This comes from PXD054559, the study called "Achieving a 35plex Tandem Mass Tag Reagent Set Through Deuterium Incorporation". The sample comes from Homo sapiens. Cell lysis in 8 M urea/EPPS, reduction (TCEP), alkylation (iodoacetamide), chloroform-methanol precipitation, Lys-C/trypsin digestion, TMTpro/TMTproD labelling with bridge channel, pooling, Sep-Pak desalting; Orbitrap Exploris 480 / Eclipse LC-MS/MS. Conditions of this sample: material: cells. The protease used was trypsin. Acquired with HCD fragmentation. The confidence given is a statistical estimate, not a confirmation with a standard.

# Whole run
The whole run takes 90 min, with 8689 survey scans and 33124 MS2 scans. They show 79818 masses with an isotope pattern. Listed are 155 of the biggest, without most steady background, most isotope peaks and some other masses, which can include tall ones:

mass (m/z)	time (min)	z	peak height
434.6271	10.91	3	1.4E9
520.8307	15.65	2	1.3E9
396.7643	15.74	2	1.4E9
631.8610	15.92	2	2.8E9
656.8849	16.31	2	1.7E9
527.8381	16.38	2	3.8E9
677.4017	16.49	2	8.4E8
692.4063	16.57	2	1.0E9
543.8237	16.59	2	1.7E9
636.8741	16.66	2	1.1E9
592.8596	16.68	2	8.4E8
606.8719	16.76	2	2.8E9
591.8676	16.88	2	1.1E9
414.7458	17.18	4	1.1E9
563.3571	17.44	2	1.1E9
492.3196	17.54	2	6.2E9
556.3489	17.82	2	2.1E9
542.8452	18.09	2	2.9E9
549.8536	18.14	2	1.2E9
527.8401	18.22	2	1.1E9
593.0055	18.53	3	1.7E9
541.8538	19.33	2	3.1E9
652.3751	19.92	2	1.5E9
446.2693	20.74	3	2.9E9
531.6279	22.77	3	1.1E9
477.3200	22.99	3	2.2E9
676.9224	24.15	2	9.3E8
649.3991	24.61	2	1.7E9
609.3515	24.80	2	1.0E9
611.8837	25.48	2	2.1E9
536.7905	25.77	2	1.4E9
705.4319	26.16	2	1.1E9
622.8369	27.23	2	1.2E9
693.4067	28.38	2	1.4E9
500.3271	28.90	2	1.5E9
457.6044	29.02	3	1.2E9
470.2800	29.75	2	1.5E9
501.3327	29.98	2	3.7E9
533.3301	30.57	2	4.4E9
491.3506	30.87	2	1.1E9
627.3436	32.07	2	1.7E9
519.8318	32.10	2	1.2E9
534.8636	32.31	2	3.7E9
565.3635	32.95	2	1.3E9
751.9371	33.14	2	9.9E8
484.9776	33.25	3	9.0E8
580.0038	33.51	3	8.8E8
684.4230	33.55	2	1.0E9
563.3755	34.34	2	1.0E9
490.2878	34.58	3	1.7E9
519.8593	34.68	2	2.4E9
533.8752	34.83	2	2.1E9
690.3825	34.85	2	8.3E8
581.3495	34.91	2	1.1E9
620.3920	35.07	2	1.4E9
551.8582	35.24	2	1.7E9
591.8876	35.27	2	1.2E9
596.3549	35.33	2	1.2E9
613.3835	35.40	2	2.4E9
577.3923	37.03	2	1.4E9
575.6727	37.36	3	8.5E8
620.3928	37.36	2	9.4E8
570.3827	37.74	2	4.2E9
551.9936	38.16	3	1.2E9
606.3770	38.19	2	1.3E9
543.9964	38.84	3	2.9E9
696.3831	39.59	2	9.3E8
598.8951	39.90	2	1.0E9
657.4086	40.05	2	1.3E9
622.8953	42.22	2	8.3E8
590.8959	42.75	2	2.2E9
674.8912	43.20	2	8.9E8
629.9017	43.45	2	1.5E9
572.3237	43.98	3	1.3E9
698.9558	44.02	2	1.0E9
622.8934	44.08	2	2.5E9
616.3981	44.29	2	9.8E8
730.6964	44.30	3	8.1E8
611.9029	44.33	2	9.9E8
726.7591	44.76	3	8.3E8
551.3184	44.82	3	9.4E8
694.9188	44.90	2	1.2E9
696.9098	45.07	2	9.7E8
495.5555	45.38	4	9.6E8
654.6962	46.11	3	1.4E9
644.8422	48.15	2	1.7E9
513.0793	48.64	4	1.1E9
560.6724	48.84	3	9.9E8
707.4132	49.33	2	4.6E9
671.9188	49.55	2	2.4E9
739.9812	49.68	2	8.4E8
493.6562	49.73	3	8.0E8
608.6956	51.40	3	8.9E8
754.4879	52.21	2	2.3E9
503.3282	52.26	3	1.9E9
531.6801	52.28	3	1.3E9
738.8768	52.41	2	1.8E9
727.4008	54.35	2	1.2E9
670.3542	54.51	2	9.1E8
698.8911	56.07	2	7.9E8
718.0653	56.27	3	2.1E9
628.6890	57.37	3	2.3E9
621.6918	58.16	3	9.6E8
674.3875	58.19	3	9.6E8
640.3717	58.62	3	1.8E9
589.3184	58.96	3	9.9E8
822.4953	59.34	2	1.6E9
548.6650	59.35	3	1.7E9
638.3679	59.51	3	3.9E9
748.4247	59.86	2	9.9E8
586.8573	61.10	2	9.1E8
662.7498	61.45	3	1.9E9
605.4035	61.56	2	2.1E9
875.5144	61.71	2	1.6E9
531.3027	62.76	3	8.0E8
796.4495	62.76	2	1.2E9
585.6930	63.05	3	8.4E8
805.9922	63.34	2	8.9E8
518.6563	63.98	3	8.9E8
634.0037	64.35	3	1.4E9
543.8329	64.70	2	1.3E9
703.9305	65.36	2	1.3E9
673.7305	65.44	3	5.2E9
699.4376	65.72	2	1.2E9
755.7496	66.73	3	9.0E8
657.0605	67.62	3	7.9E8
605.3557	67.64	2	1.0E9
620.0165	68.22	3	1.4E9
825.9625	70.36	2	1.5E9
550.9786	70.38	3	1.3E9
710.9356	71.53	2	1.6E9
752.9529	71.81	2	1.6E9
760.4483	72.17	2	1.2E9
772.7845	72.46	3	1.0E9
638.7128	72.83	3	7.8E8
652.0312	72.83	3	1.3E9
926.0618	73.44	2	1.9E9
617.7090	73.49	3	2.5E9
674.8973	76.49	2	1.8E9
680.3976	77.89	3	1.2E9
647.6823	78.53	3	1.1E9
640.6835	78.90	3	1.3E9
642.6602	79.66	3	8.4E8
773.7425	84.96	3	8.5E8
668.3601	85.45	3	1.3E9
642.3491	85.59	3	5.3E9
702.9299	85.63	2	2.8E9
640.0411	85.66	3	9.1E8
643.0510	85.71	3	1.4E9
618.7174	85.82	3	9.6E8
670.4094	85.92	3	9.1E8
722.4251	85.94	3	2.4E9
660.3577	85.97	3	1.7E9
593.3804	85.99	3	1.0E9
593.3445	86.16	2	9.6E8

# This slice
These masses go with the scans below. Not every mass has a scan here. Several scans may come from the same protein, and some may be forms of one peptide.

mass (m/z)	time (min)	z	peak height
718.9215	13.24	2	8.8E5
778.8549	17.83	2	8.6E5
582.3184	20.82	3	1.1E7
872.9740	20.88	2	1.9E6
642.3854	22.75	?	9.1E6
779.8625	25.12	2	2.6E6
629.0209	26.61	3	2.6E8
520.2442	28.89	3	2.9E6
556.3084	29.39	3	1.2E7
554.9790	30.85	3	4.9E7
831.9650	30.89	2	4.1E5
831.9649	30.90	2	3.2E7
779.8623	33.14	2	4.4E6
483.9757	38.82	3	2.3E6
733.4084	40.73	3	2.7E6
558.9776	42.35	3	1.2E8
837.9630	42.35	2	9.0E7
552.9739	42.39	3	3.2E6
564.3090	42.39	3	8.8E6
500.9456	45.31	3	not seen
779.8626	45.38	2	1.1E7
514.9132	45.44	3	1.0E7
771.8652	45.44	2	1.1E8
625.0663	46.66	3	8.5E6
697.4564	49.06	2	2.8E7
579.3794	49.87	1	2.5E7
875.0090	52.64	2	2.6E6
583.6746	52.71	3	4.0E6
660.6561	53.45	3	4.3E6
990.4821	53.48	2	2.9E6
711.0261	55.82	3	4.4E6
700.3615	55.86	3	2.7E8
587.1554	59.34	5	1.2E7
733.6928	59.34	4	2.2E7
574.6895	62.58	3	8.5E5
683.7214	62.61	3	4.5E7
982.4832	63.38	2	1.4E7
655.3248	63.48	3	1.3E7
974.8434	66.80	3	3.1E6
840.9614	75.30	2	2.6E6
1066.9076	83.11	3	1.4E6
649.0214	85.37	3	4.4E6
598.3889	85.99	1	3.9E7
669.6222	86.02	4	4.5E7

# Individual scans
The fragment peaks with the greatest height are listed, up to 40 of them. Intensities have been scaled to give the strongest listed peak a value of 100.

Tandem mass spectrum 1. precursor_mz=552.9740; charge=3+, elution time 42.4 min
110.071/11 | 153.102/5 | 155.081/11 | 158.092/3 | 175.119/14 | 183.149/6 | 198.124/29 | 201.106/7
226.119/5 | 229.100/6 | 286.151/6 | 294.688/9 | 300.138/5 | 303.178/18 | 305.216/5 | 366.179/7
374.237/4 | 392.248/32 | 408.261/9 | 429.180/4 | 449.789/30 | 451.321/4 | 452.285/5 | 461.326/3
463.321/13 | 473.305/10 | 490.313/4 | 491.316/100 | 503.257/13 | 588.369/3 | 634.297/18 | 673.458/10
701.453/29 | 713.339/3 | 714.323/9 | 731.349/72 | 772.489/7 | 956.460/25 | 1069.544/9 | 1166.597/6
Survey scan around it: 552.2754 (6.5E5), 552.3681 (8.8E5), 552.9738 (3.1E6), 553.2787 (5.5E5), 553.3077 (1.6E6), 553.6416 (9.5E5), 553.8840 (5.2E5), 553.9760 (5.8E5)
Rank 1: (tmtpro)-SVPLAT(-h2o)APMAEQR (probable)
Peak annotations:
* 175.119 = y1
* 303.178 = y2
* 503.257 = y4
* 634.297 = y5
* 731.349 = y6
* 366.179 = y6^2+
* 956.460 = y9
* 1069.544 = y10
* 1166.597 = y11
* 392.248 = b1
* 491.316 = b2
* 588.369 = b3
* 701.453 = b4
* 772.489 = b5
* 158.092 = y1-NH3
* 286.151 = y2-NH3
* 713.339 = y6-H2O
* 714.323 = y6-NH3
* 473.305 = b2-H2O
* 463.321 = a2
* 673.458 = a4
* 155.081 = int. AT(-h2o)
* 201.106 = int. PM-CO
* 226.119 = int. AT(-h2o)A
* 229.100 = int. PM
* 300.138 = int. APM
* 429.180 = int. PMAE
* 305.216 = tag ion

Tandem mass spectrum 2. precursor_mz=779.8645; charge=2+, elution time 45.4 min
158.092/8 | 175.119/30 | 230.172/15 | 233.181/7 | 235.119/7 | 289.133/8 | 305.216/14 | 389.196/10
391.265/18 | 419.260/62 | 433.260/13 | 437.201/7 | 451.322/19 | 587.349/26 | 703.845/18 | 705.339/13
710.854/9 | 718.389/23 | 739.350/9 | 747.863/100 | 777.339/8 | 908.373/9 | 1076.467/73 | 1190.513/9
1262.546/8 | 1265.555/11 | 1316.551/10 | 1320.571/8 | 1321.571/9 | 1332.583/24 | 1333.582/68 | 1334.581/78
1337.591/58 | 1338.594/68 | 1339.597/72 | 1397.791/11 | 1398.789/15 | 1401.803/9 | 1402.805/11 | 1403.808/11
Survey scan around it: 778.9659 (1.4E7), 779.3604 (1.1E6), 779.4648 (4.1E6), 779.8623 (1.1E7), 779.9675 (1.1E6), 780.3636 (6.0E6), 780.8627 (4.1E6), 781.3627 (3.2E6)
Rank 1: (tmtpro)-NPAMM(ox)QEMMR (probable)
Peak annotations:
* 175.119 = y1
* 437.201 = y3
* 419.260 = b1
* 587.349 = b3
* 718.389 = b4
* 158.092 = y1-NH3
* 289.133 = y2-NH3
* 777.339 = y6-CH4SO
* 1076.467 = y9-CH4SO
* 391.265 = a1
* 747.863 = precursor-CH4SO^2+
* 305.216 = tag ion

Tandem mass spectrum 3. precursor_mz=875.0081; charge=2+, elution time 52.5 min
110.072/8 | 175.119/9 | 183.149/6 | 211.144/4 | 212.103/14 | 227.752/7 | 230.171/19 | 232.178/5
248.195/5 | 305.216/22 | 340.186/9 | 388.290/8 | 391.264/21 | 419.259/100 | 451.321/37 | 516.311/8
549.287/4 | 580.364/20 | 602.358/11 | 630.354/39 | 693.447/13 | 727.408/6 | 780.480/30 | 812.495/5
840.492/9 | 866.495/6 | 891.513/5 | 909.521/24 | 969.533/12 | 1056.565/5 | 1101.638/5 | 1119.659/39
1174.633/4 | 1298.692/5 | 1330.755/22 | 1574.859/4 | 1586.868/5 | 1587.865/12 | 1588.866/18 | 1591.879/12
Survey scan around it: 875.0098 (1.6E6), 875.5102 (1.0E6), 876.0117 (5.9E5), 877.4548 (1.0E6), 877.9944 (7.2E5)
Rank 1: (tmtpro)-NPNPIESLEK(tmtpro) (secure)
Peak annotations:
* 451.321 = y1
* 580.364 = y2
* 693.447 = y3
* 780.480 = y4
* 909.521 = y5
* 1119.659 = y7
* 1330.755 = y9
* 419.259 = b1
* 516.311 = b2
* 630.354 = b3
* 727.408 = b4
* 840.492 = b5
* 969.533 = b6
* 1056.565 = b7
* 1298.692 = b9
* 891.513 = y5-H2O
* 391.264 = a1
* 602.358 = a3
* 812.495 = a5
* 866.495 = precursor-NH3^2+
* 183.149 = int. PI-CO
* 211.144 = int. PI
* 212.103 = int. PN
* 340.186 = int. PIE
* 305.216 = tag ion

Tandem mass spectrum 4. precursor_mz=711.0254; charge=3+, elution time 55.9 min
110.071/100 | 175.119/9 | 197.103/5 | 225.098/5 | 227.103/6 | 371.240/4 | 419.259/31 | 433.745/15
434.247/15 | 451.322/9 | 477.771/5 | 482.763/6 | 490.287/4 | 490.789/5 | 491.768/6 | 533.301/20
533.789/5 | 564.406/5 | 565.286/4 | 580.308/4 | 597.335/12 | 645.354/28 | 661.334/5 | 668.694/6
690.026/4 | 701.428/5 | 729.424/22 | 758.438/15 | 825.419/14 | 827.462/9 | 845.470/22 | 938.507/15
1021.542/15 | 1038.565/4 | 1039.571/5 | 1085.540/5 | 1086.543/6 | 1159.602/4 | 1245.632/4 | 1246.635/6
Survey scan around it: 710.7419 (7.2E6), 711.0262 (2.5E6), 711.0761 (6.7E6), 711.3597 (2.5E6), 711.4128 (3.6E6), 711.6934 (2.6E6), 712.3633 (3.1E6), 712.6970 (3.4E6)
Rank 1: (tmtpro)-NPEISHM(ox)LNNPELM(ox)R (secure)
Peak annotations:
* 175.119 = y1
* 661.334 = y5
* 419.259 = b1
* 645.354 = b3
* 758.438 = b4
* 845.470 = b5
* 491.768 = b6^2+
* 565.286 = b7^2+
* 371.240 = y3-CH4SO
* 597.335 = y5-CH4SO
* 825.419 = y7-CH4SO
* 938.507 = y8-CH4SO
* 1085.540 = y9-CH4SO
* 827.462 = b5-H2O
* 482.763 = b6-H2O^2+
* 197.103 = int. SH-CO
* 225.098 = int. SH
* 227.103 = int. PE
* 110.071 = imm(H)
* 1086.543 = y9-CH4SO isotope

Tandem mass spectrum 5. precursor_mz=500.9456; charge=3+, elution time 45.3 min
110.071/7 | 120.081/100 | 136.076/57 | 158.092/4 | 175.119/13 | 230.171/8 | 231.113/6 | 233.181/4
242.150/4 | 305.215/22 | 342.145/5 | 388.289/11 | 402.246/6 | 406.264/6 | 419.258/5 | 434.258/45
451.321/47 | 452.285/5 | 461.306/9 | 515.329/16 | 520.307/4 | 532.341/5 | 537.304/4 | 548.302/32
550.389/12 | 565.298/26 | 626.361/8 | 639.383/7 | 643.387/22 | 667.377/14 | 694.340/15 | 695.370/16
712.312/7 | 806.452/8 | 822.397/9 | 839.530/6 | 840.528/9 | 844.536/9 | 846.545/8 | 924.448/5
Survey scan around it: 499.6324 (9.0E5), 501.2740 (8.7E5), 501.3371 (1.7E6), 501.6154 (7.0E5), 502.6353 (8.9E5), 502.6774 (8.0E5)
Rank 1: (tmtpro)-ENFYQLQVR (secure)
Peak annotations:
* 175.119 = y1
* 402.246 = y3
* 515.329 = y4
* 643.387 = y5
* 806.452 = y6
* 434.258 = b1
* 548.302 = b2
* 695.370 = b3
* 158.092 = y1-NH3
* 626.361 = y5-NH3
* 406.264 = a1
* 520.307 = a2
* 667.377 = a3
* 242.150 = int. QL
* 120.081 = imm(F)
* 136.076 = imm(Y)
* 305.215 = tag ion

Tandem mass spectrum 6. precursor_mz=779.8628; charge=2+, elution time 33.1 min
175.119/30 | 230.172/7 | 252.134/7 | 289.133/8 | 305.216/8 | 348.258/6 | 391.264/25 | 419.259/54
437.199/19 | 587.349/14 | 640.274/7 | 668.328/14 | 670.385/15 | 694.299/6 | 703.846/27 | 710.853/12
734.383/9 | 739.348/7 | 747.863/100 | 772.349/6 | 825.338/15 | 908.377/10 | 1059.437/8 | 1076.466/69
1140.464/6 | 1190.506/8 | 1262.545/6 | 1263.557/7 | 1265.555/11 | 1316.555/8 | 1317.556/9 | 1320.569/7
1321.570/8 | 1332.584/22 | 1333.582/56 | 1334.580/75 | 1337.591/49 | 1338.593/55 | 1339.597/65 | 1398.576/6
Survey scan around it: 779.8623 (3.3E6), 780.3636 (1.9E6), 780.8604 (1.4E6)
The same precursor as scan 2, but 12 min earlier. A modification may sit on another residue here, which would move the fragments between the two sites. The peaks in common include scan 2's b1, b3, y1 and y3.
Rank 1: (tmtpro)-NPAM(ox)MQEMMR (secure)
Peak annotations:
* 175.119 = y1
* 437.199 = y3
* 694.299 = y5
* 825.338 = y6
* 1140.464 = y9
* 419.259 = b1
* 587.349 = b3
* 734.383 = b4
* 289.133 = y2-NH3
* 908.377 = y7-CH4SO
* 1076.466 = y9-CH4SO
* 670.385 = b4-CH4SO
* 391.264 = a1
* 747.863 = precursor-CH4SO^2+
* 305.216 = tag ion

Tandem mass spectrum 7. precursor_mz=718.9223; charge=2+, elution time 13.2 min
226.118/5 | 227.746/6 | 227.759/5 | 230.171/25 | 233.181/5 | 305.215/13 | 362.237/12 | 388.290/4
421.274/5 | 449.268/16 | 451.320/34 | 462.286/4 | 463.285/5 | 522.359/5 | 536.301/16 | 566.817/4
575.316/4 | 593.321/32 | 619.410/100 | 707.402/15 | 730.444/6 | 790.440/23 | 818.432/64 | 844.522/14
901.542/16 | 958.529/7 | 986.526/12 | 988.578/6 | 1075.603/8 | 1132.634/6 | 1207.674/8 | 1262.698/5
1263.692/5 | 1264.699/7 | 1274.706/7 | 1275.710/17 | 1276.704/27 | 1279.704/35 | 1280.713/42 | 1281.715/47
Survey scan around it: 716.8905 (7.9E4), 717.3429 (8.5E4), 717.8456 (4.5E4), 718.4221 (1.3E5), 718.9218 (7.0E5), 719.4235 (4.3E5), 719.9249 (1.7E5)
Rank 1: (tmtpro)-GSSGPQPAK(tmtpro) (secure)
Peak annotations:
* 451.320 = y1
* 522.359 = y2
* 619.410 = y3
* 844.522 = y5
* 901.542 = y6
* 988.578 = y7
* 1075.603 = y8
* 362.237 = b1
* 449.268 = b2
* 536.301 = b3
* 593.321 = b4
* 818.432 = b6
* 986.526 = b8
* 730.444 = y4-NH3
* 575.316 = b4-H2O
* 421.274 = a2
* 790.440 = a6
* 958.529 = a8
* 226.118 = int. PQ
* 305.215 = tag ion

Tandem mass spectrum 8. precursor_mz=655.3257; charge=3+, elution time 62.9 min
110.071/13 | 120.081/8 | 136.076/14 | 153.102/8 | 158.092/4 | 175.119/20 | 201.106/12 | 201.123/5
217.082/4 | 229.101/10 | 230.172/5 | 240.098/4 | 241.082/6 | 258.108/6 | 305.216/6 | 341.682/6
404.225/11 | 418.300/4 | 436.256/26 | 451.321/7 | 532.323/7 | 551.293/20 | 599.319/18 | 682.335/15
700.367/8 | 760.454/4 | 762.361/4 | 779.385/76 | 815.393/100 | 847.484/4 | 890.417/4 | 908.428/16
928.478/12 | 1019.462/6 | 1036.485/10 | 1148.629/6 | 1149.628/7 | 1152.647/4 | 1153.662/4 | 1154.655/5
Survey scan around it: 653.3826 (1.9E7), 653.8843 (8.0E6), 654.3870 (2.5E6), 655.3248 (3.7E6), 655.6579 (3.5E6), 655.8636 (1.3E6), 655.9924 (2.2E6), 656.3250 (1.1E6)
Rank 1: (tmtpro)-MYTDIQEPMFSAAR (secure)
Peak annotations:
* 175.119 = y1
* 404.225 = y4
* 551.293 = y5
* 682.335 = y6
* 779.385 = y7
* 908.428 = y8
* 1036.485 = y9
* 436.256 = b1
* 599.319 = b2
* 700.367 = b3
* 815.393 = b4
* 928.478 = b5
* 158.092 = y1-NH3
* 762.361 = y7-NH3
* 890.417 = y8-H2O
* 1019.462 = y9-NH3
* 201.106 = int. PM-CO
* 217.082 = int. TD
* 229.101 = int. PM
* 240.098 = int. QE-H2O
* 258.108 = int. QE
* 120.081 = imm(F)
* 136.076 = imm(Y)
* 305.216 = tag ion

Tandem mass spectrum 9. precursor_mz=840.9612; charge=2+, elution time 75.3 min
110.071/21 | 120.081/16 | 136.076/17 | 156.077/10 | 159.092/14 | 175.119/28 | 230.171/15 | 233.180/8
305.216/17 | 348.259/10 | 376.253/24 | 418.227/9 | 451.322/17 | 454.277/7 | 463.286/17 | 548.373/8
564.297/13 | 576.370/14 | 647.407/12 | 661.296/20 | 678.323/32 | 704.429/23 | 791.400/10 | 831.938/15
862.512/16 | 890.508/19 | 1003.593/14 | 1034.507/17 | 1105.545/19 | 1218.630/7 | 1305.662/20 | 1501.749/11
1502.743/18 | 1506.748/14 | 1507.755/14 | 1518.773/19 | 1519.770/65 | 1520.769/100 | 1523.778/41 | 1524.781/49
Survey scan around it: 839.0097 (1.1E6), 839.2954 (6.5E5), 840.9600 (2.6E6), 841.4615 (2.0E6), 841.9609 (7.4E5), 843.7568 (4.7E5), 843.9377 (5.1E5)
Rank 1: (tmtpro)-ASLAGWLPSSMTR (secure)
Peak annotations:
* 175.119 = y1
* 678.323 = y6
* 791.400 = y7
* 1034.507 = y9
* 1105.545 = y10
* 1218.630 = y11
* 1305.662 = y12
* 376.253 = b1
* 463.286 = b2
* 576.370 = b3
* 647.407 = b4
* 704.429 = b5
* 890.508 = b6
* 1003.593 = b7
* 661.296 = y6-NH3
* 348.259 = a1
* 548.373 = a3
* 862.512 = a6
* 159.092 = imm(W)
* 305.216 = tag ion

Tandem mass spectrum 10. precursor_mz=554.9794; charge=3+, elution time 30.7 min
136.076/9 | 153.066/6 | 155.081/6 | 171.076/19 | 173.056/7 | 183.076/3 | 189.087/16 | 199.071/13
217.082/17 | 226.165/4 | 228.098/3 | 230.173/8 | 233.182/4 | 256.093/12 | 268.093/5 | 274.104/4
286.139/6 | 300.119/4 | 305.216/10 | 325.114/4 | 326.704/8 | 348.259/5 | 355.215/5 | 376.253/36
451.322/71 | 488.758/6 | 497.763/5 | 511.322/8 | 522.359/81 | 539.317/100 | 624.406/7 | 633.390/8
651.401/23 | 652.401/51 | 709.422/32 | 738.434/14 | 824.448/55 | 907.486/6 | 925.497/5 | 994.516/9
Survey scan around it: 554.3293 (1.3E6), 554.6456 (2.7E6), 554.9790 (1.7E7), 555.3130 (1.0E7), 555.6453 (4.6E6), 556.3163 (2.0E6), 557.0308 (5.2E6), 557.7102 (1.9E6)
Rank 1: (tmtpro)-AYLGDTSEAK(tmtpro) (secure)
Peak annotations:
* 451.322 = y1
* 226.165 = y1^2+
* 522.359 = y2
* 651.401 = y3
* 738.434 = y4
* 376.253 = b1
* 539.317 = b2
* 652.401 = b3
* 709.422 = b4
* 824.448 = b5
* 925.497 = b6
* 633.390 = y3-H2O
* 907.486 = b6-H2O
* 994.516 = b7-H2O
* 348.259 = a1
* 511.322 = a2
* 624.406 = a3
* 171.076 = int. TS-H2O
* 173.056 = int. GD
* 189.087 = int. TS
* 199.071 = int. DT-H2O
* 217.082 = int. DT
* 256.093 = int. GDT-H2O
* 274.104 = int. GDT
* 286.139 = int. LGD
* 136.076 = imm(Y)
* 305.216 = tag ion

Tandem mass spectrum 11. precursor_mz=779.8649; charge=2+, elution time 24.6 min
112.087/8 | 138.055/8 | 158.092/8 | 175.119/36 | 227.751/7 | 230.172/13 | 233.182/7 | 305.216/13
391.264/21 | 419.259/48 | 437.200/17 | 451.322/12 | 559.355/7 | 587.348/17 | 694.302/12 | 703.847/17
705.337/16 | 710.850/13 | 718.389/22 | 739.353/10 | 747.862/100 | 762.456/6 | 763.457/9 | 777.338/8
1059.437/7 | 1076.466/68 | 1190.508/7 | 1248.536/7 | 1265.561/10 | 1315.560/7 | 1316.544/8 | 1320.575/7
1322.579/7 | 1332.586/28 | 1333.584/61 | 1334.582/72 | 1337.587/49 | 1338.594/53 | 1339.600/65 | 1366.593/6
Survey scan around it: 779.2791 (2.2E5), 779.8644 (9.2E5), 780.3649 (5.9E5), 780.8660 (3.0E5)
Same precursor as scan 2, but 21 min earlier. Recurring here: that scan's b1, b3, b4, y1 and y3.
Rank 1: (tmtpro)-NPAMM(ox)QEMMR (secure)
Peak annotations:
* 175.119 = y1
* 437.200 = y3
* 694.302 = y5
* 419.259 = b1
* 587.348 = b3
* 718.389 = b4
* 158.092 = y1-NH3
* 777.338 = y6-CH4SO
* 1076.466 = y9-CH4SO
* 1366.593 = b9-H2O
* 391.264 = a1
* 559.355 = a3
* 747.862 = precursor-CH4SO^2+
* 112.087 = imm(R-NH3)
* 305.216 = tag ion

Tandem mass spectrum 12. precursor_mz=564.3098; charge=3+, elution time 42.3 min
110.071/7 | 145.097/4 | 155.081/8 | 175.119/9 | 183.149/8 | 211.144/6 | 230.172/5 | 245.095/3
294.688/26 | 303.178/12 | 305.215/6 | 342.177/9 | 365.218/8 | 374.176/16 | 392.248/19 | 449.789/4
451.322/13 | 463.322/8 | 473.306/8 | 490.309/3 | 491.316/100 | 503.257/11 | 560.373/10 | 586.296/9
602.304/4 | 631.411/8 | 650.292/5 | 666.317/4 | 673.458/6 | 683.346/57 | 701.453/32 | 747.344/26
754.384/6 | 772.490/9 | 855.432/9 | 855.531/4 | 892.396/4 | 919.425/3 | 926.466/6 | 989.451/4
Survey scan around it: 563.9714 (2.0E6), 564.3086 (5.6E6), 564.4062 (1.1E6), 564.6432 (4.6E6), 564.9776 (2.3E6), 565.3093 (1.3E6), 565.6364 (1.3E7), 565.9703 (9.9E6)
Compared with scan 1, this peptide measures about 34.01 Da heavier. Shared peaks include that scan's b1, b2, b4, b5, y1, y2 and y4.
Rank 1: (tmtpro)-SVPLATAPM(ox)AEQR (secure)
Peak annotations:
* 175.119 = y1
* 303.178 = y2
* 503.257 = y4
* 650.292 = y5
* 747.344 = y6
* 374.176 = y6^2+
* 919.425 = y8
* 392.248 = b1
* 491.316 = b2
* 701.453 = b4
* 772.490 = b5
* 586.296 = y5-CH4SO
* 683.346 = y6-CH4SO
* 342.177 = y6-CH4SO^2+
* 754.384 = y7-CH4SO
* 855.432 = y8-CH4SO
* 926.466 = y9-CH4SO
* 473.306 = b2-H2O
* 855.531 = b6-H2O
* 463.322 = a2
* 560.373 = a3
* 673.458 = a4
* 183.149 = int. PL-CO
* 211.144 = int. PL
* 245.095 = int. PM(ox)
* 305.215 = tag ion

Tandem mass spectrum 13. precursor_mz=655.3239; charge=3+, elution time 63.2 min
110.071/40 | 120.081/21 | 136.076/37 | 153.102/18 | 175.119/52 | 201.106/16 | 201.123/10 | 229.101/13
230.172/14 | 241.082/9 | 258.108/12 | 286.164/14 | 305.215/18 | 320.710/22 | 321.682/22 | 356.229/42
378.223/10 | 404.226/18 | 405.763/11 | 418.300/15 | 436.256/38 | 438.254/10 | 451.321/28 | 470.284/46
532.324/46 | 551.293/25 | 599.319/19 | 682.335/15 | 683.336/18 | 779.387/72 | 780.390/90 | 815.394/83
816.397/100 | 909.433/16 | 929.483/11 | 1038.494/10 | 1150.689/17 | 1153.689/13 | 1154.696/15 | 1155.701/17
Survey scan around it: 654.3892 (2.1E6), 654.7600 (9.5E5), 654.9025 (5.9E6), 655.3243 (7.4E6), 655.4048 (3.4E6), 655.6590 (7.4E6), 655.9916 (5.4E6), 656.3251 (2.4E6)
Same precursor as scan 8 and at about the same time. Shared peaks include that scan's b1, b2, b4, y1, y4, y5, y6 and y7.
Rank 1: (tmtpro)-MYTDIQEPMFSAAR (secure)
Peak annotations:
* 175.119 = y1
* 404.226 = y4
* 551.293 = y5
* 682.335 = y6
* 779.387 = y7
* 436.256 = b1
* 599.319 = b2
* 815.394 = b4
* 120.081 = imm(F)
* 136.076 = imm(Y)
* 305.215 = tag ion

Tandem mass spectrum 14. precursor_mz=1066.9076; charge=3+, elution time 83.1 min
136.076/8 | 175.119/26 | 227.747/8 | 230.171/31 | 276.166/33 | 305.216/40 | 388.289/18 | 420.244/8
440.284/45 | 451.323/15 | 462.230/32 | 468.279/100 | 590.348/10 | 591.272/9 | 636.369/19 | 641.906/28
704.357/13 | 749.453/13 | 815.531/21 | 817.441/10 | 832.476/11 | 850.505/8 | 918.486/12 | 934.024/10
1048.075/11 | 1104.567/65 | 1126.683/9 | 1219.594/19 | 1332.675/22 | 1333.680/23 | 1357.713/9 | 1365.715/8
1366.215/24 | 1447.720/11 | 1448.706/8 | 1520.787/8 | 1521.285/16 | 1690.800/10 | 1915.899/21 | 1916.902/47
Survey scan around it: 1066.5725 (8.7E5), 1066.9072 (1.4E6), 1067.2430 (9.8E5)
Rank 1: (tmtpro)-YPALTK(tmtpro)PEN(deam)QDIDWTLLEGETR (uncertain) or (tmtpro)-YPALTK(tmtpro)PENQ(deam)DIDWTLLEGETR (outside chance) or (tmtpro)-YPALTK(tmtpro)PENQDIDWTLLEGETR as its M+1 isotope (outside chance)
Peak annotations for the leading candidate:
* 175.119 = y1
* 276.166 = y2
* 462.230 = y4
* 591.272 = y5
* 704.357 = y6
* 817.441 = y7
* 918.486 = y8
* 1104.567 = y9
* 1219.594 = y10
* 1332.675 = y11
* 1447.720 = y12
* 1690.800 = y14
* 1916.902 = y16
* 1366.215 = y21^2+
* 468.279 = b1
* 636.369 = b3
* 749.453 = b4
* 850.505 = b5
* 641.906 = b6^2+
* 934.024 = b11^2+
* 1048.075 = b13^2+
* 1357.713 = y21-NH3^2+
* 832.476 = b5-H2O
* 440.284 = a1
* 815.531 = int. PALTK(tmtpro)
* 136.076 = imm(Y)
* 305.216 = tag ion
* 1333.680 = y11 isotope

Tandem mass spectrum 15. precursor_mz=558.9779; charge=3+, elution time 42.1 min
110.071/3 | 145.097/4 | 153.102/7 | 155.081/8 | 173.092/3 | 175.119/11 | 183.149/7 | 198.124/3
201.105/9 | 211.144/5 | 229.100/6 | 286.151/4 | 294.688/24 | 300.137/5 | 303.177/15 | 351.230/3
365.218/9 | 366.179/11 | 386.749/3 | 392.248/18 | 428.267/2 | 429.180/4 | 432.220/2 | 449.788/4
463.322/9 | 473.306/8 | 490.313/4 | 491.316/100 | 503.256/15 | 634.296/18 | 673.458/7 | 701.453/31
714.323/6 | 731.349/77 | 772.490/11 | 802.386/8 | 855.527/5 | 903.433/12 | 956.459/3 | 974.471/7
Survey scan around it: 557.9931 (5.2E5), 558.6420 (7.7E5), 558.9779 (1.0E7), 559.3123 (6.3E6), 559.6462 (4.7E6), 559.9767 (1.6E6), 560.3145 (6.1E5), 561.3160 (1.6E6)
Against scan 12, the neutral mass is about 16.00 Da lighter. Shared peaks include scan 12's b1, b2, b4, b5, y1, y2 and y4. Shifted by that mass, divided by the ion's charge: that scan's y5 to 634.296, y6 to 731.349, y6^2+ to 366.179, y8 to 903.433.
Rank 1: (tmtpro)-SVPLATAPMAEQR (secure)
Peak annotations:
* 175.119 = y1
* 303.177 = y2
* 432.220 = y3
* 503.256 = y4
* 634.296 = y5
* 731.349 = y6
* 366.179 = y6^2+
* 802.386 = y7
* 903.433 = y8
* 974.471 = y9
* 392.248 = b1
* 491.316 = b2
* 701.453 = b4
* 772.490 = b5
* 286.151 = y2-NH3
* 714.323 = y6-NH3
* 956.459 = y9-H2O
* 473.306 = b2-H2O
* 855.527 = b6-H2O
* 463.322 = a2
* 673.458 = a4
* 145.097 = int. AT-CO
* 155.081 = int. AT-H2O
* 173.092 = int. AT
* 183.149 = int. PL-CO
* 201.105 = int. PM-CO
* 211.144 = int. PL
* 229.100 = int. PM
* 300.137 = int. APM
* 429.180 = int. PMAE

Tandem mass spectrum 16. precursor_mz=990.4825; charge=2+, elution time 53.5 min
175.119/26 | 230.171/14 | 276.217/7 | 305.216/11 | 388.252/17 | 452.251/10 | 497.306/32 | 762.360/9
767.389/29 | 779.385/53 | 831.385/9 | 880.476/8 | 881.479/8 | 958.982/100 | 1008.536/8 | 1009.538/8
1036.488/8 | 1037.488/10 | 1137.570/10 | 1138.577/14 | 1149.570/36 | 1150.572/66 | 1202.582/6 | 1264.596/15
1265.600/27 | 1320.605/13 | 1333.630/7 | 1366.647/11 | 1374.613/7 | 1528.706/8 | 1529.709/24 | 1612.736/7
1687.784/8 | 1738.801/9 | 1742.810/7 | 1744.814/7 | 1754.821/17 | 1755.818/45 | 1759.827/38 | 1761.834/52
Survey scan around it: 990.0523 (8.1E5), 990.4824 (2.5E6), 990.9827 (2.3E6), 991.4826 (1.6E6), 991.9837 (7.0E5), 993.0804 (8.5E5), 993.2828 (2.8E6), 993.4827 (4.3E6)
Compared with scan 8, the neutral mass is about 16.00 Da heavier. The peaks in common include scan 8's y1, y7 and y9. Moved by the same mass: that scan's b1 to 452.251, b4 to 831.385.
Rank 1: (tmtpro)-M(ox)YTDIQEPMFSAAR (probable)
Peak annotations:
* 175.119 = y1
* 779.385 = y7
* 1036.488 = y9
* 1149.570 = y10
* 1264.596 = y11
* 1528.706 = y13
* 452.251 = b1
* 831.385 = b4
* 762.360 = y7-NH3
* 767.389 = b4-CH4SO
* 880.476 = b5-CH4SO
* 1008.536 = b6-CH4SO
* 1137.570 = b7-CH4SO
* 305.216 = tag ion
* 881.479 = b5-CH4SO isotope
* 1009.538 = b6-CH4SO isotope
* 1037.488 = y9 isotope
* 1138.577 = b7-CH4SO isotope

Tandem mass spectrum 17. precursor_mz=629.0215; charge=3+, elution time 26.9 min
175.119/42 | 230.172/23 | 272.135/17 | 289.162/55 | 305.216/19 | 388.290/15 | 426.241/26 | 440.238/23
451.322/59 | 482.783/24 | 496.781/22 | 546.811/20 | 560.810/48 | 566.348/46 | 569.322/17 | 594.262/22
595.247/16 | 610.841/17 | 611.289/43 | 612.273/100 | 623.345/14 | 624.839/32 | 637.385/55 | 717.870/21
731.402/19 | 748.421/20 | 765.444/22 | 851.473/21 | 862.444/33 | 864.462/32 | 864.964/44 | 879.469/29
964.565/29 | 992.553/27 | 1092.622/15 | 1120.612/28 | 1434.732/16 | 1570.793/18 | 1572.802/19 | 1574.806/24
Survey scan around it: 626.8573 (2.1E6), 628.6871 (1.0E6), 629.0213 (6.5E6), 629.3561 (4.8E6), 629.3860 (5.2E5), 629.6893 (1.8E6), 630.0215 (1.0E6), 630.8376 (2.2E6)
Rank 1: (tmtpro)-RAESMLQQADK(tmtpro) (secure)
Peak annotations:
* 451.322 = y1
* 566.348 = y2
* 637.385 = y3
* 765.444 = y4
* 569.322 = y7^2+
* 748.421 = b4
* 879.469 = b5
* 440.238 = b5^2+
* 992.553 = b6
* 496.781 = b6^2+
* 1120.612 = b7
* 560.810 = b7^2+
* 624.839 = b8^2+
* 1434.732 = b10
* 717.870 = b10^2+
* 731.402 = b4-NH3
* 862.444 = b5-NH3
* 851.473 = a5
* 1092.622 = a7
* 623.345 = precursor-NH3^3+
* 305.216 = tag ion

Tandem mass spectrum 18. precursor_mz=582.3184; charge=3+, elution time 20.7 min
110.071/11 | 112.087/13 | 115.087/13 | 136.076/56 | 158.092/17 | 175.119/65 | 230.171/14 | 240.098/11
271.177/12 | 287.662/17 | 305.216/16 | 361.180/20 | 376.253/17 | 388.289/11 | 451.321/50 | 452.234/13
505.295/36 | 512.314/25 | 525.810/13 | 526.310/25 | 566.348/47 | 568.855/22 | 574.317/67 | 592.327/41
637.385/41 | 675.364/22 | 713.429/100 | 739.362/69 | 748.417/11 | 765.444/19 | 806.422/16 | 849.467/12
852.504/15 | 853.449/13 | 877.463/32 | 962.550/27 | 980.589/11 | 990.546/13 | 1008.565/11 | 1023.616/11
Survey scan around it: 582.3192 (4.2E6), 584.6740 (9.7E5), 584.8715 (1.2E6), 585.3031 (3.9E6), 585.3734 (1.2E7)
Compared with scan 17, this peptide measures about 140.11 Da lighter. Shared peaks include scan 17's y1, y2, y3 and y4. Moved by the same mass: that scan's b5 to 739.362 (b4 here).
Rank 1: (tmtpro)-AESM(ox)LQQADK(tmtpro) (secure)
Peak annotations:
* 451.321 = y1
* 566.348 = y2
* 637.385 = y3
* 765.444 = y4
* 376.253 = b1
* 505.295 = b2
* 592.327 = b3
* 739.362 = b4
* 748.417 = y4-NH3
* 574.317 = b3-H2O
* 675.364 = b4-CH4SO
* 305.216 = tag ion

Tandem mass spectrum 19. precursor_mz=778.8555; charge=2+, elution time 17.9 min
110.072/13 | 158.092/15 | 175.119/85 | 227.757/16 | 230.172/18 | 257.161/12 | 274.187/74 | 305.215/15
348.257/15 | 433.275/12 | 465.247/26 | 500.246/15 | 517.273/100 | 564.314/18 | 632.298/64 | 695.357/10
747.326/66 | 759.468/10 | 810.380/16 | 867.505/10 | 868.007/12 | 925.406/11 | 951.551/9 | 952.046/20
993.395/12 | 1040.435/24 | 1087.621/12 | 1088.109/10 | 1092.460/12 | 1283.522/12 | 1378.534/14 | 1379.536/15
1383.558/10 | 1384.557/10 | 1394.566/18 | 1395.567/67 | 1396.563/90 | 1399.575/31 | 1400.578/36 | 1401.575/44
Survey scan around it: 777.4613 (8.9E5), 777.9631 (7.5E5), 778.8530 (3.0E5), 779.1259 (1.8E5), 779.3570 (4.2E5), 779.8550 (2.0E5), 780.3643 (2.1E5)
Rank 1: (tmtpro)-C(cam)VMDDDNEVR (secure)
Peak annotations:
* 175.119 = y1
* 274.187 = y2
* 517.273 = y4
* 632.298 = y5
* 747.326 = y6
* 993.395 = y8
* 1092.460 = y9
* 465.247 = b1
* 564.314 = b2
* 695.357 = b3
* 810.380 = b4
* 925.406 = b5
* 1040.435 = b6
* 1283.522 = b8
* 158.092 = y1-NH3
* 257.161 = y2-NH3
* 500.246 = y4-NH3
* 305.215 = tag ion

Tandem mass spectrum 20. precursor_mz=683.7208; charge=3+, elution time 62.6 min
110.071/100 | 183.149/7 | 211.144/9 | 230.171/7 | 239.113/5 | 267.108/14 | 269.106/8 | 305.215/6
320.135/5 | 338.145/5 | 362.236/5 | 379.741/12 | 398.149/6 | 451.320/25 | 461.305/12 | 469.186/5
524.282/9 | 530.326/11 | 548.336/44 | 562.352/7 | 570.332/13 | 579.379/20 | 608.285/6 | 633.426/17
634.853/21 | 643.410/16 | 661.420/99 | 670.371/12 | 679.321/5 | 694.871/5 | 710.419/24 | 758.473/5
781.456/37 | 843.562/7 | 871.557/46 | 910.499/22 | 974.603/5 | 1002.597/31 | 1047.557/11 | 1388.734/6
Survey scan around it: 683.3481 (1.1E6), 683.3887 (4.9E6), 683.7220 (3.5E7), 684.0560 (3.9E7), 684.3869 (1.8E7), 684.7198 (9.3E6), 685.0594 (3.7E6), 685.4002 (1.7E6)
Rank 1: (tmtpro)-GVSIPLMHEAMQK(tmtpro) (secure)
Peak annotations:
* 451.320 = y1
* 579.379 = y2
* 710.419 = y3
* 781.456 = y4
* 910.499 = y5
* 1047.557 = y6
* 524.282 = y6^2+
* 1388.734 = y9
* 694.871 = y9^2+
* 362.236 = b1
* 461.305 = b2
* 548.336 = b3
* 661.420 = b4
* 758.473 = b5
* 871.557 = b6
* 1002.597 = b7
* 570.332 = b8^2+
* 634.853 = b9^2+
* 670.371 = b10^2+
* 562.352 = y2-NH3
* 530.326 = b3-H2O
* 643.410 = b4-H2O
* 633.426 = a4
* 843.562 = a6
* 974.603 = a7
* 183.149 = int. IP-CO
* 211.144 = int. IP
* 239.113 = int. HE-CO
* 267.108 = int. HE
* 269.106 = int. MH
* 320.135 = int. HEA-H2O
* 338.145 = int. HEA
* 398.149 = int. MHE
* 469.186 = int. MHEA
* 608.285 = int. PLMHE
* 679.321 = int. PLMHEA
* 110.071 = imm(H)
* 305.215 = tag ion

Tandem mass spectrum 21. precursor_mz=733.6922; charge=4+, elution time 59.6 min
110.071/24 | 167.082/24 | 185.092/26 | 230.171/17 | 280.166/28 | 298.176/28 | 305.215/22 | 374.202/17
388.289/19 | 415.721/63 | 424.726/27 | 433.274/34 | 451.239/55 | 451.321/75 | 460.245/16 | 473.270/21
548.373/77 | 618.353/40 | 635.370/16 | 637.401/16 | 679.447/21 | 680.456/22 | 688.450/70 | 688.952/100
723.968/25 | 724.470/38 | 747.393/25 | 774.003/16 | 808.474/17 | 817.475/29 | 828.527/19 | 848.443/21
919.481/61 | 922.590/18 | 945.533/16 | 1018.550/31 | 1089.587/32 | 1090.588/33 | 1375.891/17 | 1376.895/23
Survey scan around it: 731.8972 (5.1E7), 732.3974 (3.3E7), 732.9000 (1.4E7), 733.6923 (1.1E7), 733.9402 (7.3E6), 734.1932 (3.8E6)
Rank 1: (tmtpro)-QGQETAVAPSLVAPALNK(tmtpro)PK(tmtpro) (secure)
Peak annotations:
* 451.321 = y1
* 548.373 = y2
* 1375.891 = y7
* 688.450 = y7^2+
* 723.968 = y8^2+
* 433.274 = b1
* 618.353 = b3
* 747.393 = b4
* 848.443 = b5
* 919.481 = b6
* 1018.550 = b7
* 1089.587 = b8
* 473.270 = b2-NH3
* 167.082 = int. PS-H2O
* 185.092 = int. PS
* 280.166 = int. PSL-H2O
* 298.176 = int. PSL
* 828.527 = int. PALNK(tmtpro)
* 305.215 = tag ion
* 688.952 = y7^2+ isotope
* 724.470 = y8^2+ isotope
* 1090.588 = b8 isotope
* 1376.895 = y7 isotope

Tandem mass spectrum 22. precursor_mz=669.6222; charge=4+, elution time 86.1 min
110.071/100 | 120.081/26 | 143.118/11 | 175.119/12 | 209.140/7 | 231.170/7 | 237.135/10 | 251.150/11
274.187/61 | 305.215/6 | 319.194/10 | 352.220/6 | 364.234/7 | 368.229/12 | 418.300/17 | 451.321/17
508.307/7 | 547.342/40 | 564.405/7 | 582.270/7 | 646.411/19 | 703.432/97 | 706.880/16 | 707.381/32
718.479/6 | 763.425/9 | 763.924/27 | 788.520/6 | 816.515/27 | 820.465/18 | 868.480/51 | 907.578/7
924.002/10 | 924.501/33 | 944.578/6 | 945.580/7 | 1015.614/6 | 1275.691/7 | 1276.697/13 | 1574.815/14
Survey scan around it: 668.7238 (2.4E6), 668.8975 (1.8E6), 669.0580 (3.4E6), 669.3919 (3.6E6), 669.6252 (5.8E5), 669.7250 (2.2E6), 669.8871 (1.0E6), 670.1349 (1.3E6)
Rank 1: none found

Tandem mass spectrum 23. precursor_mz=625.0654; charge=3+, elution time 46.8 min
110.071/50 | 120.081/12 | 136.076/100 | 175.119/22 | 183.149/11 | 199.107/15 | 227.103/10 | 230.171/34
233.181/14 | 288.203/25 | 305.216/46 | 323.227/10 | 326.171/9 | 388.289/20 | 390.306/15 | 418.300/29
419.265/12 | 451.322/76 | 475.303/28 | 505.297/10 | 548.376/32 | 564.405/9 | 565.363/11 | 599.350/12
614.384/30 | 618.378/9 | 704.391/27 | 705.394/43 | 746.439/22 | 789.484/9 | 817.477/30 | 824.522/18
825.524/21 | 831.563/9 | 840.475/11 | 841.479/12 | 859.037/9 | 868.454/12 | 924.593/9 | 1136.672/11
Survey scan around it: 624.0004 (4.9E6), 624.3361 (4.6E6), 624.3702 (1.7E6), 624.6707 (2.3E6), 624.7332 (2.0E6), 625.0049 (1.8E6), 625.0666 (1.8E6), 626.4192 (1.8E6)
Rank 1: (tmtpro)-K(tmtpro)PDVPLYK(tmtpro) as its M+1 isotope (probable)
Peak annotations:
* 451.322 = y1
* 614.384 = y2
* 824.522 = y4
* 475.303 = b3^2+
* 136.076 = imm(Y)
* 305.216 = tag ion
* 825.524 = y4 isotope

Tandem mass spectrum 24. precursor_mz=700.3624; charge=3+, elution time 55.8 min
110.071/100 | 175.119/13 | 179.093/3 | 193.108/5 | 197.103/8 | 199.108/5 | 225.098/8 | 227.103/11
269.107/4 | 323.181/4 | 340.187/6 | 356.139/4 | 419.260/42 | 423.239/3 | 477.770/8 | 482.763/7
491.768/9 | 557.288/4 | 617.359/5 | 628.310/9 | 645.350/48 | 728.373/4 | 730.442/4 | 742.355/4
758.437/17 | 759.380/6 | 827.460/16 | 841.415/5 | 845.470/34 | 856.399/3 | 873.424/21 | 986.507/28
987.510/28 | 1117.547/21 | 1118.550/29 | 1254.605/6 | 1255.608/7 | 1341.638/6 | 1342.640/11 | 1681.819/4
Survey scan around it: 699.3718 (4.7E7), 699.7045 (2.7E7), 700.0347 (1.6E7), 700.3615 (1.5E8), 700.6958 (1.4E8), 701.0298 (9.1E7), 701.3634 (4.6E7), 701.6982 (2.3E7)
Against scan 4, the neutral mass is about 31.99 Da lighter. Shared peaks include that scan's b1, b3, b4, b5, b6^2+ and y1.
Rank 1: (tmtpro)-NPEISHMLNNPELMR (secure)
Peak annotations:
* 175.119 = y1
* 759.380 = y6
* 873.424 = y7
* 986.507 = y8
* 1117.547 = y9
* 1254.605 = y10
* 1341.638 = y11
* 419.260 = b1
* 645.350 = b3
* 758.437 = b4
* 845.470 = b5
* 491.768 = b6^2+
* 557.288 = b7^2+
* 628.310 = y5-NH3
* 742.355 = y6-NH3
* 856.399 = y7-NH3
* 827.460 = b5-H2O
* 482.763 = b6-H2O^2+
* 617.359 = a3
* 730.442 = a4
* 197.103 = int. SH-CO
* 199.108 = int. PE-CO
* 225.098 = int. SH
* 227.103 = int. PE
* 269.107 = int. HM
* 340.187 = int. PEI
* 356.139 = int. SHM
* 110.071 = imm(H)
* 987.510 = y8 isotope
* 1118.550 = y9 isotope
* 1255.608 = y10 isotope

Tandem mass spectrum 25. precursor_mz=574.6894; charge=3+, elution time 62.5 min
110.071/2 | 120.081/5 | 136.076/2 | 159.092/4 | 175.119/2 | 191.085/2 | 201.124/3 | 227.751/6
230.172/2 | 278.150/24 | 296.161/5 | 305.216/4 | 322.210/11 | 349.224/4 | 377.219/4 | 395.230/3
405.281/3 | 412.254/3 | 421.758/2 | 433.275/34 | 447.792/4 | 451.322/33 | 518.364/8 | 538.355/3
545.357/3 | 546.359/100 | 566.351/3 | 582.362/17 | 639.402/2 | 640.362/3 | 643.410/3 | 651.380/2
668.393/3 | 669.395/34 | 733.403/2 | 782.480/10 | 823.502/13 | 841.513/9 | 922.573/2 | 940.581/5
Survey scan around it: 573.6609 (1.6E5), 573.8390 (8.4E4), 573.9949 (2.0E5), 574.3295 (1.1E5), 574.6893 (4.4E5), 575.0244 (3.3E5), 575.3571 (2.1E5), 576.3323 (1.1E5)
Rank 1: (tmtpro)-QLPPTVISMK(tmtpro) (secure)
Peak annotations:
* 451.322 = y1
* 582.362 = y2
* 669.395 = y3
* 782.480 = y4
* 433.275 = b1
* 546.359 = b2
* 643.410 = b3
* 841.513 = b5
* 940.581 = b6
* 651.380 = y3-H2O
* 823.502 = b5-H2O
* 922.573 = b6-H2O
* 405.281 = a1
* 518.364 = a2
* 201.124 = int. TV
* 278.150 = int. PPT-H2O
* 296.161 = int. PPT
* 395.230 = int. PPTV
* 305.216 = tag ion

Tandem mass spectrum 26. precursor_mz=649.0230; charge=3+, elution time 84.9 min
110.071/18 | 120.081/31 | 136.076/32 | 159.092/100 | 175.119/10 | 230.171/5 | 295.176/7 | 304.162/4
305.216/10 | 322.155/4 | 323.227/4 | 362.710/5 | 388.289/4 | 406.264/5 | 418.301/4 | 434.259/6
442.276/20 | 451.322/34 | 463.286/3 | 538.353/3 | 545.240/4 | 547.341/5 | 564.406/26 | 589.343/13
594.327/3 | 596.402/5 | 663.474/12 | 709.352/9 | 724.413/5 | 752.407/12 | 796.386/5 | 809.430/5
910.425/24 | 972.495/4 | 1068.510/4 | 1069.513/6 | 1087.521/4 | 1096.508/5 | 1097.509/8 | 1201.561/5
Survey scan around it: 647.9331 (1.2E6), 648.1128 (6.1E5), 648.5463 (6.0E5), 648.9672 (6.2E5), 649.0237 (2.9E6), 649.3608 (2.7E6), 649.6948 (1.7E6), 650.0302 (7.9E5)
Rank 1: (tmtpro)-TGMDSNWWVLK(tmtpro) (secure)
Peak annotations:
* 451.322 = y1
* 564.406 = y2
* 663.474 = y3
* 406.264 = b1
* 463.286 = b2
* 594.327 = b3
* 709.352 = b4
* 796.386 = b5
* 910.425 = b6
* 1096.508 = b7
* 1068.510 = a7
* 159.092 = imm(W)
* 305.216 = tag ion

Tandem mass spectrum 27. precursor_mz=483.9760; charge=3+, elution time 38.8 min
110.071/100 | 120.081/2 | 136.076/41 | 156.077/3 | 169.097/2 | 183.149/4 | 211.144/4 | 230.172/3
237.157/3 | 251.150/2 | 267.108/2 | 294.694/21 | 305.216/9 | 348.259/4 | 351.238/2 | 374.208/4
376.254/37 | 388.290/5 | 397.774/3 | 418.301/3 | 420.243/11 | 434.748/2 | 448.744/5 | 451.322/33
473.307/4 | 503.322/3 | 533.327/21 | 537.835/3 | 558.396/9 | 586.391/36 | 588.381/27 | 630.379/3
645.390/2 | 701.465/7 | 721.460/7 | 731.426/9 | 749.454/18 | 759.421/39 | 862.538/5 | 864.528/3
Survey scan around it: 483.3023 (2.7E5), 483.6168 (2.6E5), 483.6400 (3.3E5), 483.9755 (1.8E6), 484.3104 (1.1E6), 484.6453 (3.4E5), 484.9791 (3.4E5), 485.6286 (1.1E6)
Rank 1: (tmtpro)-APIYLHK(tmtpro) (secure)
Peak annotations:
* 451.322 = y1
* 588.381 = y2
* 294.694 = y2^2+
* 701.465 = y3
* 351.238 = y3^2+
* 864.528 = y4
* 537.835 = y6^2+
* 376.254 = b1
* 473.307 = b2
* 586.391 = b3
* 749.454 = b4
* 862.538 = b5
* 348.259 = a1
* 558.396 = a3
* 721.460 = a4
* 183.149 = int. PI-CO
* 211.144 = int. PI
* 251.150 = int. LH
* 374.208 = int. PIY
* 110.071 = imm(H)
* 136.076 = imm(Y)
* 305.216 = tag ion

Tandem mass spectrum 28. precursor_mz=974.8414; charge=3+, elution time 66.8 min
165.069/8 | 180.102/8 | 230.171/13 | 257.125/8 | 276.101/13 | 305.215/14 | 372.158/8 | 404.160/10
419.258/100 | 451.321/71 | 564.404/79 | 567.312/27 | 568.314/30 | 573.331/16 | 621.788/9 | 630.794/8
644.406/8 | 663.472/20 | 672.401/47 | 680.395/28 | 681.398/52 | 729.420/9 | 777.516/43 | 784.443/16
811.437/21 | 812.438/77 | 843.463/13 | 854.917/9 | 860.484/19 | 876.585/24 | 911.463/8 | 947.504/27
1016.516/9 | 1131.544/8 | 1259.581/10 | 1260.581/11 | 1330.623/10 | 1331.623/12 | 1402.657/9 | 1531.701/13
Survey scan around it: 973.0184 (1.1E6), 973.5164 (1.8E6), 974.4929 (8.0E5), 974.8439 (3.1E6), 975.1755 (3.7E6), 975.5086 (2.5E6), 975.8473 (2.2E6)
Rank 1: (tmtpro)-NPGVGNGDDEAAELM(ox)QQVNVLK(tmtpro) (secure)
Peak annotations:
* 451.321 = y1
* 564.404 = y2
* 663.472 = y3
* 777.516 = y4
* 876.585 = y5
* 419.258 = b1
* 573.331 = b3
* 672.401 = b4
* 729.420 = b5
* 843.463 = b6
* 1259.581 = b10
* 1330.623 = b11
* 644.406 = a4
* 257.125 = int. QQ
* 276.101 = int. M(ox)Q
* 404.160 = int. M(ox)QQ
* 305.215 = tag ion
* 1260.581 = b10 isotope
* 1331.623 = b11 isotope

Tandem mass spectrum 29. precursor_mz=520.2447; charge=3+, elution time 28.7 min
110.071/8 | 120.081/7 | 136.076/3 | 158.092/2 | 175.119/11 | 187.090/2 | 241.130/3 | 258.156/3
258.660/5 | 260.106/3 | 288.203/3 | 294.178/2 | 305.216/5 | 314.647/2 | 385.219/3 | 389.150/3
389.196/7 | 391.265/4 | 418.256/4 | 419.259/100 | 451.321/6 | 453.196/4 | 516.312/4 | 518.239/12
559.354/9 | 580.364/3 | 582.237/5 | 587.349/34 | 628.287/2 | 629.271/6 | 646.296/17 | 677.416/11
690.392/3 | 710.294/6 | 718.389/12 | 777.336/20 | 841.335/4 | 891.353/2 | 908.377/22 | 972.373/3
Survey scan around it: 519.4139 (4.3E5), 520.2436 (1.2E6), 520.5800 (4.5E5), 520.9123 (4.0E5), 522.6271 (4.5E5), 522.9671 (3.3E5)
Same neutral mass as scan 6, in a different charge state, but 4 min earlier. A modification may sit on another residue here, which would move the fragments between the two sites. Recurring here: that scan's b1, b3 and y1.
Rank 1: (tmtpro)-NPAMMQEMM(ox)R (uncertain) or (tmtpro)-NPAMMQEM(ox)MR (uncertain)
Peak annotations for the leading candidate:
* 175.119 = y1
* 453.196 = y3
* 582.237 = y4
* 710.294 = y5
* 841.335 = y6
* 972.373 = y7
* 419.259 = b1
* 516.312 = b2
* 587.349 = b3
* 718.389 = b4
* 158.092 = y1-NH3
* 258.156 = y2-CH4SO
* 389.196 = y3-CH4SO
* 518.239 = y4-CH4SO
* 646.296 = y5-CH4SO
* 777.336 = y6-CH4SO
* 908.377 = y7-CH4SO
* 391.265 = a1
* 559.354 = a3
* 690.392 = a4
* 260.106 = int. MQ
* 389.150 = int. MQE
* 305.216 = tag ion

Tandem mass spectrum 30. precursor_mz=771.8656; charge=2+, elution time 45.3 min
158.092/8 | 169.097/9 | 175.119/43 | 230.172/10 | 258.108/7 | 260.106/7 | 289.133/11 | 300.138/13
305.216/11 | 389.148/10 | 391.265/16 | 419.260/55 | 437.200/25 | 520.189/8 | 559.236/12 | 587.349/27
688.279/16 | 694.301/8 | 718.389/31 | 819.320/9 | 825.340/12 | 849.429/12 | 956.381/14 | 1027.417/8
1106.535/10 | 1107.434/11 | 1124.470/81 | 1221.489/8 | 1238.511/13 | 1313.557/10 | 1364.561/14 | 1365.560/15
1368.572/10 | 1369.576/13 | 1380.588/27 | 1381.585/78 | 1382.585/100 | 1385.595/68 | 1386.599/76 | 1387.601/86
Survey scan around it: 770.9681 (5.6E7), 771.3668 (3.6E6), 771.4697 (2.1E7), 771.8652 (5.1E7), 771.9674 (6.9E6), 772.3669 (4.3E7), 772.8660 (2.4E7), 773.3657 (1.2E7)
Relative to scan 6, this peptide measures about 15.99 Da lighter. Recurring here: scan 6's b1, b3, y1, y3, y5 and y6. Shifted by that mass: scan 6's b4 to 718.389, y9 to 1124.470.
Rank 1: (tmtpro)-NPAMMQEMMR (secure)
Peak annotations:
* 175.119 = y1
* 437.200 = y3
* 694.301 = y5
* 825.340 = y6
* 956.381 = y7
* 1027.417 = y8
* 1124.470 = y9
* 419.260 = b1
* 587.349 = b3
* 718.389 = b4
* 849.429 = b5
* 1106.535 = b7
* 158.092 = y1-NH3
* 289.133 = y2-NH3
* 1107.434 = y9-NH3
* 391.265 = a1
* 300.138 = int. PAM
* 389.148 = int. MQE
* 520.189 = int. MMQE
* 559.236 = int. PAMMQ
* 688.279 = int. PAMMQE
* 305.216 = tag ion

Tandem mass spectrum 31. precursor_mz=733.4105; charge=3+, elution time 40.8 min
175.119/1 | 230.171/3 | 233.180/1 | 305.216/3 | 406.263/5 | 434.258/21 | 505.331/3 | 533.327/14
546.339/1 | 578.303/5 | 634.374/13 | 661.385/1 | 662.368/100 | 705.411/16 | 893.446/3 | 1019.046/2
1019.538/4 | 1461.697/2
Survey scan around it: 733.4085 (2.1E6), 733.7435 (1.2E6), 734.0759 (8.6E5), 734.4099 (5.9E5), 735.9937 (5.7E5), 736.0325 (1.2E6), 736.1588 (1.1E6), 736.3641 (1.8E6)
Rank 1: (tmtpro)-K(tmtpro)GPAEVDTVDAFQGR (probable)
Peak annotations:
* 175.119 = y1
* 578.303 = y5
* 893.446 = y8
* 1461.697 = y14
* 546.339 = b5^2+
* 305.216 = tag ion

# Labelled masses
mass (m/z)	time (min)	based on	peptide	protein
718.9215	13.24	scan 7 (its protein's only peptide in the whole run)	(tmtpro)-GSSGPQPAK(tmtpro)	MICALL1 (rests on one peptide)
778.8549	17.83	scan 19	(tmtpro)-C(cam)VMDDDNEVR	COPG1
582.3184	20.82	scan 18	(tmtpro)-AESM(ox)LQQADK(tmtpro)	PLS3
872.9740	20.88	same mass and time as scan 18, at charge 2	(tmtpro)-AESM(ox)LQQADK(tmtpro)	PLS3
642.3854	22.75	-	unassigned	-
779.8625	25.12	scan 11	(tmtpro)-NPAMM(ox)QEMMR	UBQLN4 (or a close relative)
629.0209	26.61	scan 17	(tmtpro)-RAESMLQQADK(tmtpro)	PLS3
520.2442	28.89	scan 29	(tmtpro)-NPAMMQEMM(ox)R (site uncertain)	UBQLN4 (or a close relative)
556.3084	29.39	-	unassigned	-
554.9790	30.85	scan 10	(tmtpro)-AYLGDTSEAK(tmtpro)	GIGYF2
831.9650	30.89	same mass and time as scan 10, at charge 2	(tmtpro)-AYLGDTSEAK(tmtpro)	GIGYF2
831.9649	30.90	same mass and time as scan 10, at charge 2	(tmtpro)-AYLGDTSEAK(tmtpro)	GIGYF2
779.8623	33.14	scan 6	(tmtpro)-NPAM(ox)MQEMMR	UBQLN4 (or a close relative)
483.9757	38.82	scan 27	(tmtpro)-APIYLHK(tmtpro)	TAF1
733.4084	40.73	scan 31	(tmtpro)-K(tmtpro)GPAEVDTVDAFQGR	SETX
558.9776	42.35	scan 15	(tmtpro)-SVPLATAPMAEQR	COPG1
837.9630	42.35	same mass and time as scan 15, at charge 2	(tmtpro)-SVPLATAPMAEQR	COPG1
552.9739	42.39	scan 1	(tmtpro)-SVPLAT(-h2o)APMAEQR	COPG1
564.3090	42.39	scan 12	(tmtpro)-SVPLATAPM(ox)AEQR	COPG1
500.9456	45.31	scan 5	(tmtpro)-ENFYQLQVR	SETX
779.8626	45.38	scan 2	(tmtpro)-NPAMM(ox)QEMMR	UBQLN4 (or a close relative)
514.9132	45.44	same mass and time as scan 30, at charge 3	(tmtpro)-NPAMMQEMMR	UBQLN4 (or a close relative)
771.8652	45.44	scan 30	(tmtpro)-NPAMMQEMMR	UBQLN4 (or a close relative)
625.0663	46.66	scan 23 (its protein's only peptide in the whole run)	(tmtpro)-K(tmtpro)PDVPLYK(tmtpro) as its M+1 isotope	ASH1L (rests on one peptide)
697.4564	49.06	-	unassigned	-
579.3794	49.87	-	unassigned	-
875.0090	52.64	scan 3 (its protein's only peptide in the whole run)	(tmtpro)-NPNPIESLEK(tmtpro)	BRCA1 (rests on one peptide)
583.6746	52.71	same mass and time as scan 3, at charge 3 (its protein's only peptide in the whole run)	(tmtpro)-NPNPIESLEK(tmtpro)	BRCA1 (rests on one peptide)
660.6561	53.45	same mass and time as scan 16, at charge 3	(tmtpro)-M(ox)YTDIQEPMFSAAR	UBQLN4
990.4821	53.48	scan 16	(tmtpro)-M(ox)YTDIQEPMFSAAR	UBQLN4
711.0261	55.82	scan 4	(tmtpro)-NPEISHM(ox)LNNPELM(ox)R	UBQLN4
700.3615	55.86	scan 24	(tmtpro)-NPEISHMLNNPELMR	UBQLN4
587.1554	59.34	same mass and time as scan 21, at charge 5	(tmtpro)-QGQETAVAPSLVAPALNK(tmtpro)PK(tmtpro)	MAPRE1
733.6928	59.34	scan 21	(tmtpro)-QGQETAVAPSLVAPALNK(tmtpro)PK(tmtpro)	MAPRE1
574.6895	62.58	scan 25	(tmtpro)-QLPPTVISMK(tmtpro)	SETX
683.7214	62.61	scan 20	(tmtpro)-GVSIPLMHEAMQK(tmtpro)	GIGYF2
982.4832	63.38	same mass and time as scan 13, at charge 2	(tmtpro)-MYTDIQEPMFSAAR	UBQLN4
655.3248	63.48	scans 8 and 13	(tmtpro)-MYTDIQEPMFSAAR	UBQLN4
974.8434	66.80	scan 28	(tmtpro)-NPGVGNGDDEAAELM(ox)QQVNVLK(tmtpro)	MAPRE1
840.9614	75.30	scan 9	(tmtpro)-ASLAGWLPSSMTR	TAF1
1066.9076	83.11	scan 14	(tmtpro)-YPALTK(tmtpro)PEN(deam)QDIDWTLLEGETR (modification uncertain)	PLS3
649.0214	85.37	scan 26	(tmtpro)-TGMDSNWWVLK(tmtpro)	TAF1 (or a close relative)
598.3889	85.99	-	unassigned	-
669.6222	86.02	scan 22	unassigned	-

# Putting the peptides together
- Scans 1, 12, 15 and 19: 2 peptides of Coatomer subunit gamma-1 (COPG1, Q9Y678). These scans cover residues 516-525 and 578-590 of its 874 residues.
- Scans 2, 4, 6, 8, 11, 13, 16, 24, 29 and 30: 3 peptides of Ubiquilin-4 (UBQLN4, Q9NRR5). These scans cover residues 232-246, 254-263 and 285-298 of its 601 residues. 1 of the peptides could also come from a close relative.
- Scans 5, 25 and 31: 3 peptides of Probable helicase senataxin (SETX, Q7Z333). These scans cover residues 1770-1778, 2210-2219 and 2366-2380 of its 2677 residues.
- Scans 9, 26 and 27: 3 peptides of Transcription initiation factor TFIID subunit 1 (TAF1, P21675). These scans cover residues 452-464, 771-777 and 876-886 of its 1893 residues. 1 of the peptides could also come from a close relative.
- Scans 10 and 20: 2 peptides of GRB10-interacting GYF protein 2 (GIGYF2, Q6Y7W6). These scans cover residues 523-535 and 1176-1185 of its 1299 residues.
- Scans 14, 17 and 18: 3 peptides of Plastin-3 (PLS3, P13797). These scans cover residues 336-346 and 377-398 of its 630 residues.
- Scans 21 and 28: 2 peptides of Microtubule-associated protein RP/EB family member 1 (MAPRE1, Q15691). These scans cover residues 131-150 and 183-204 of its 268 residues.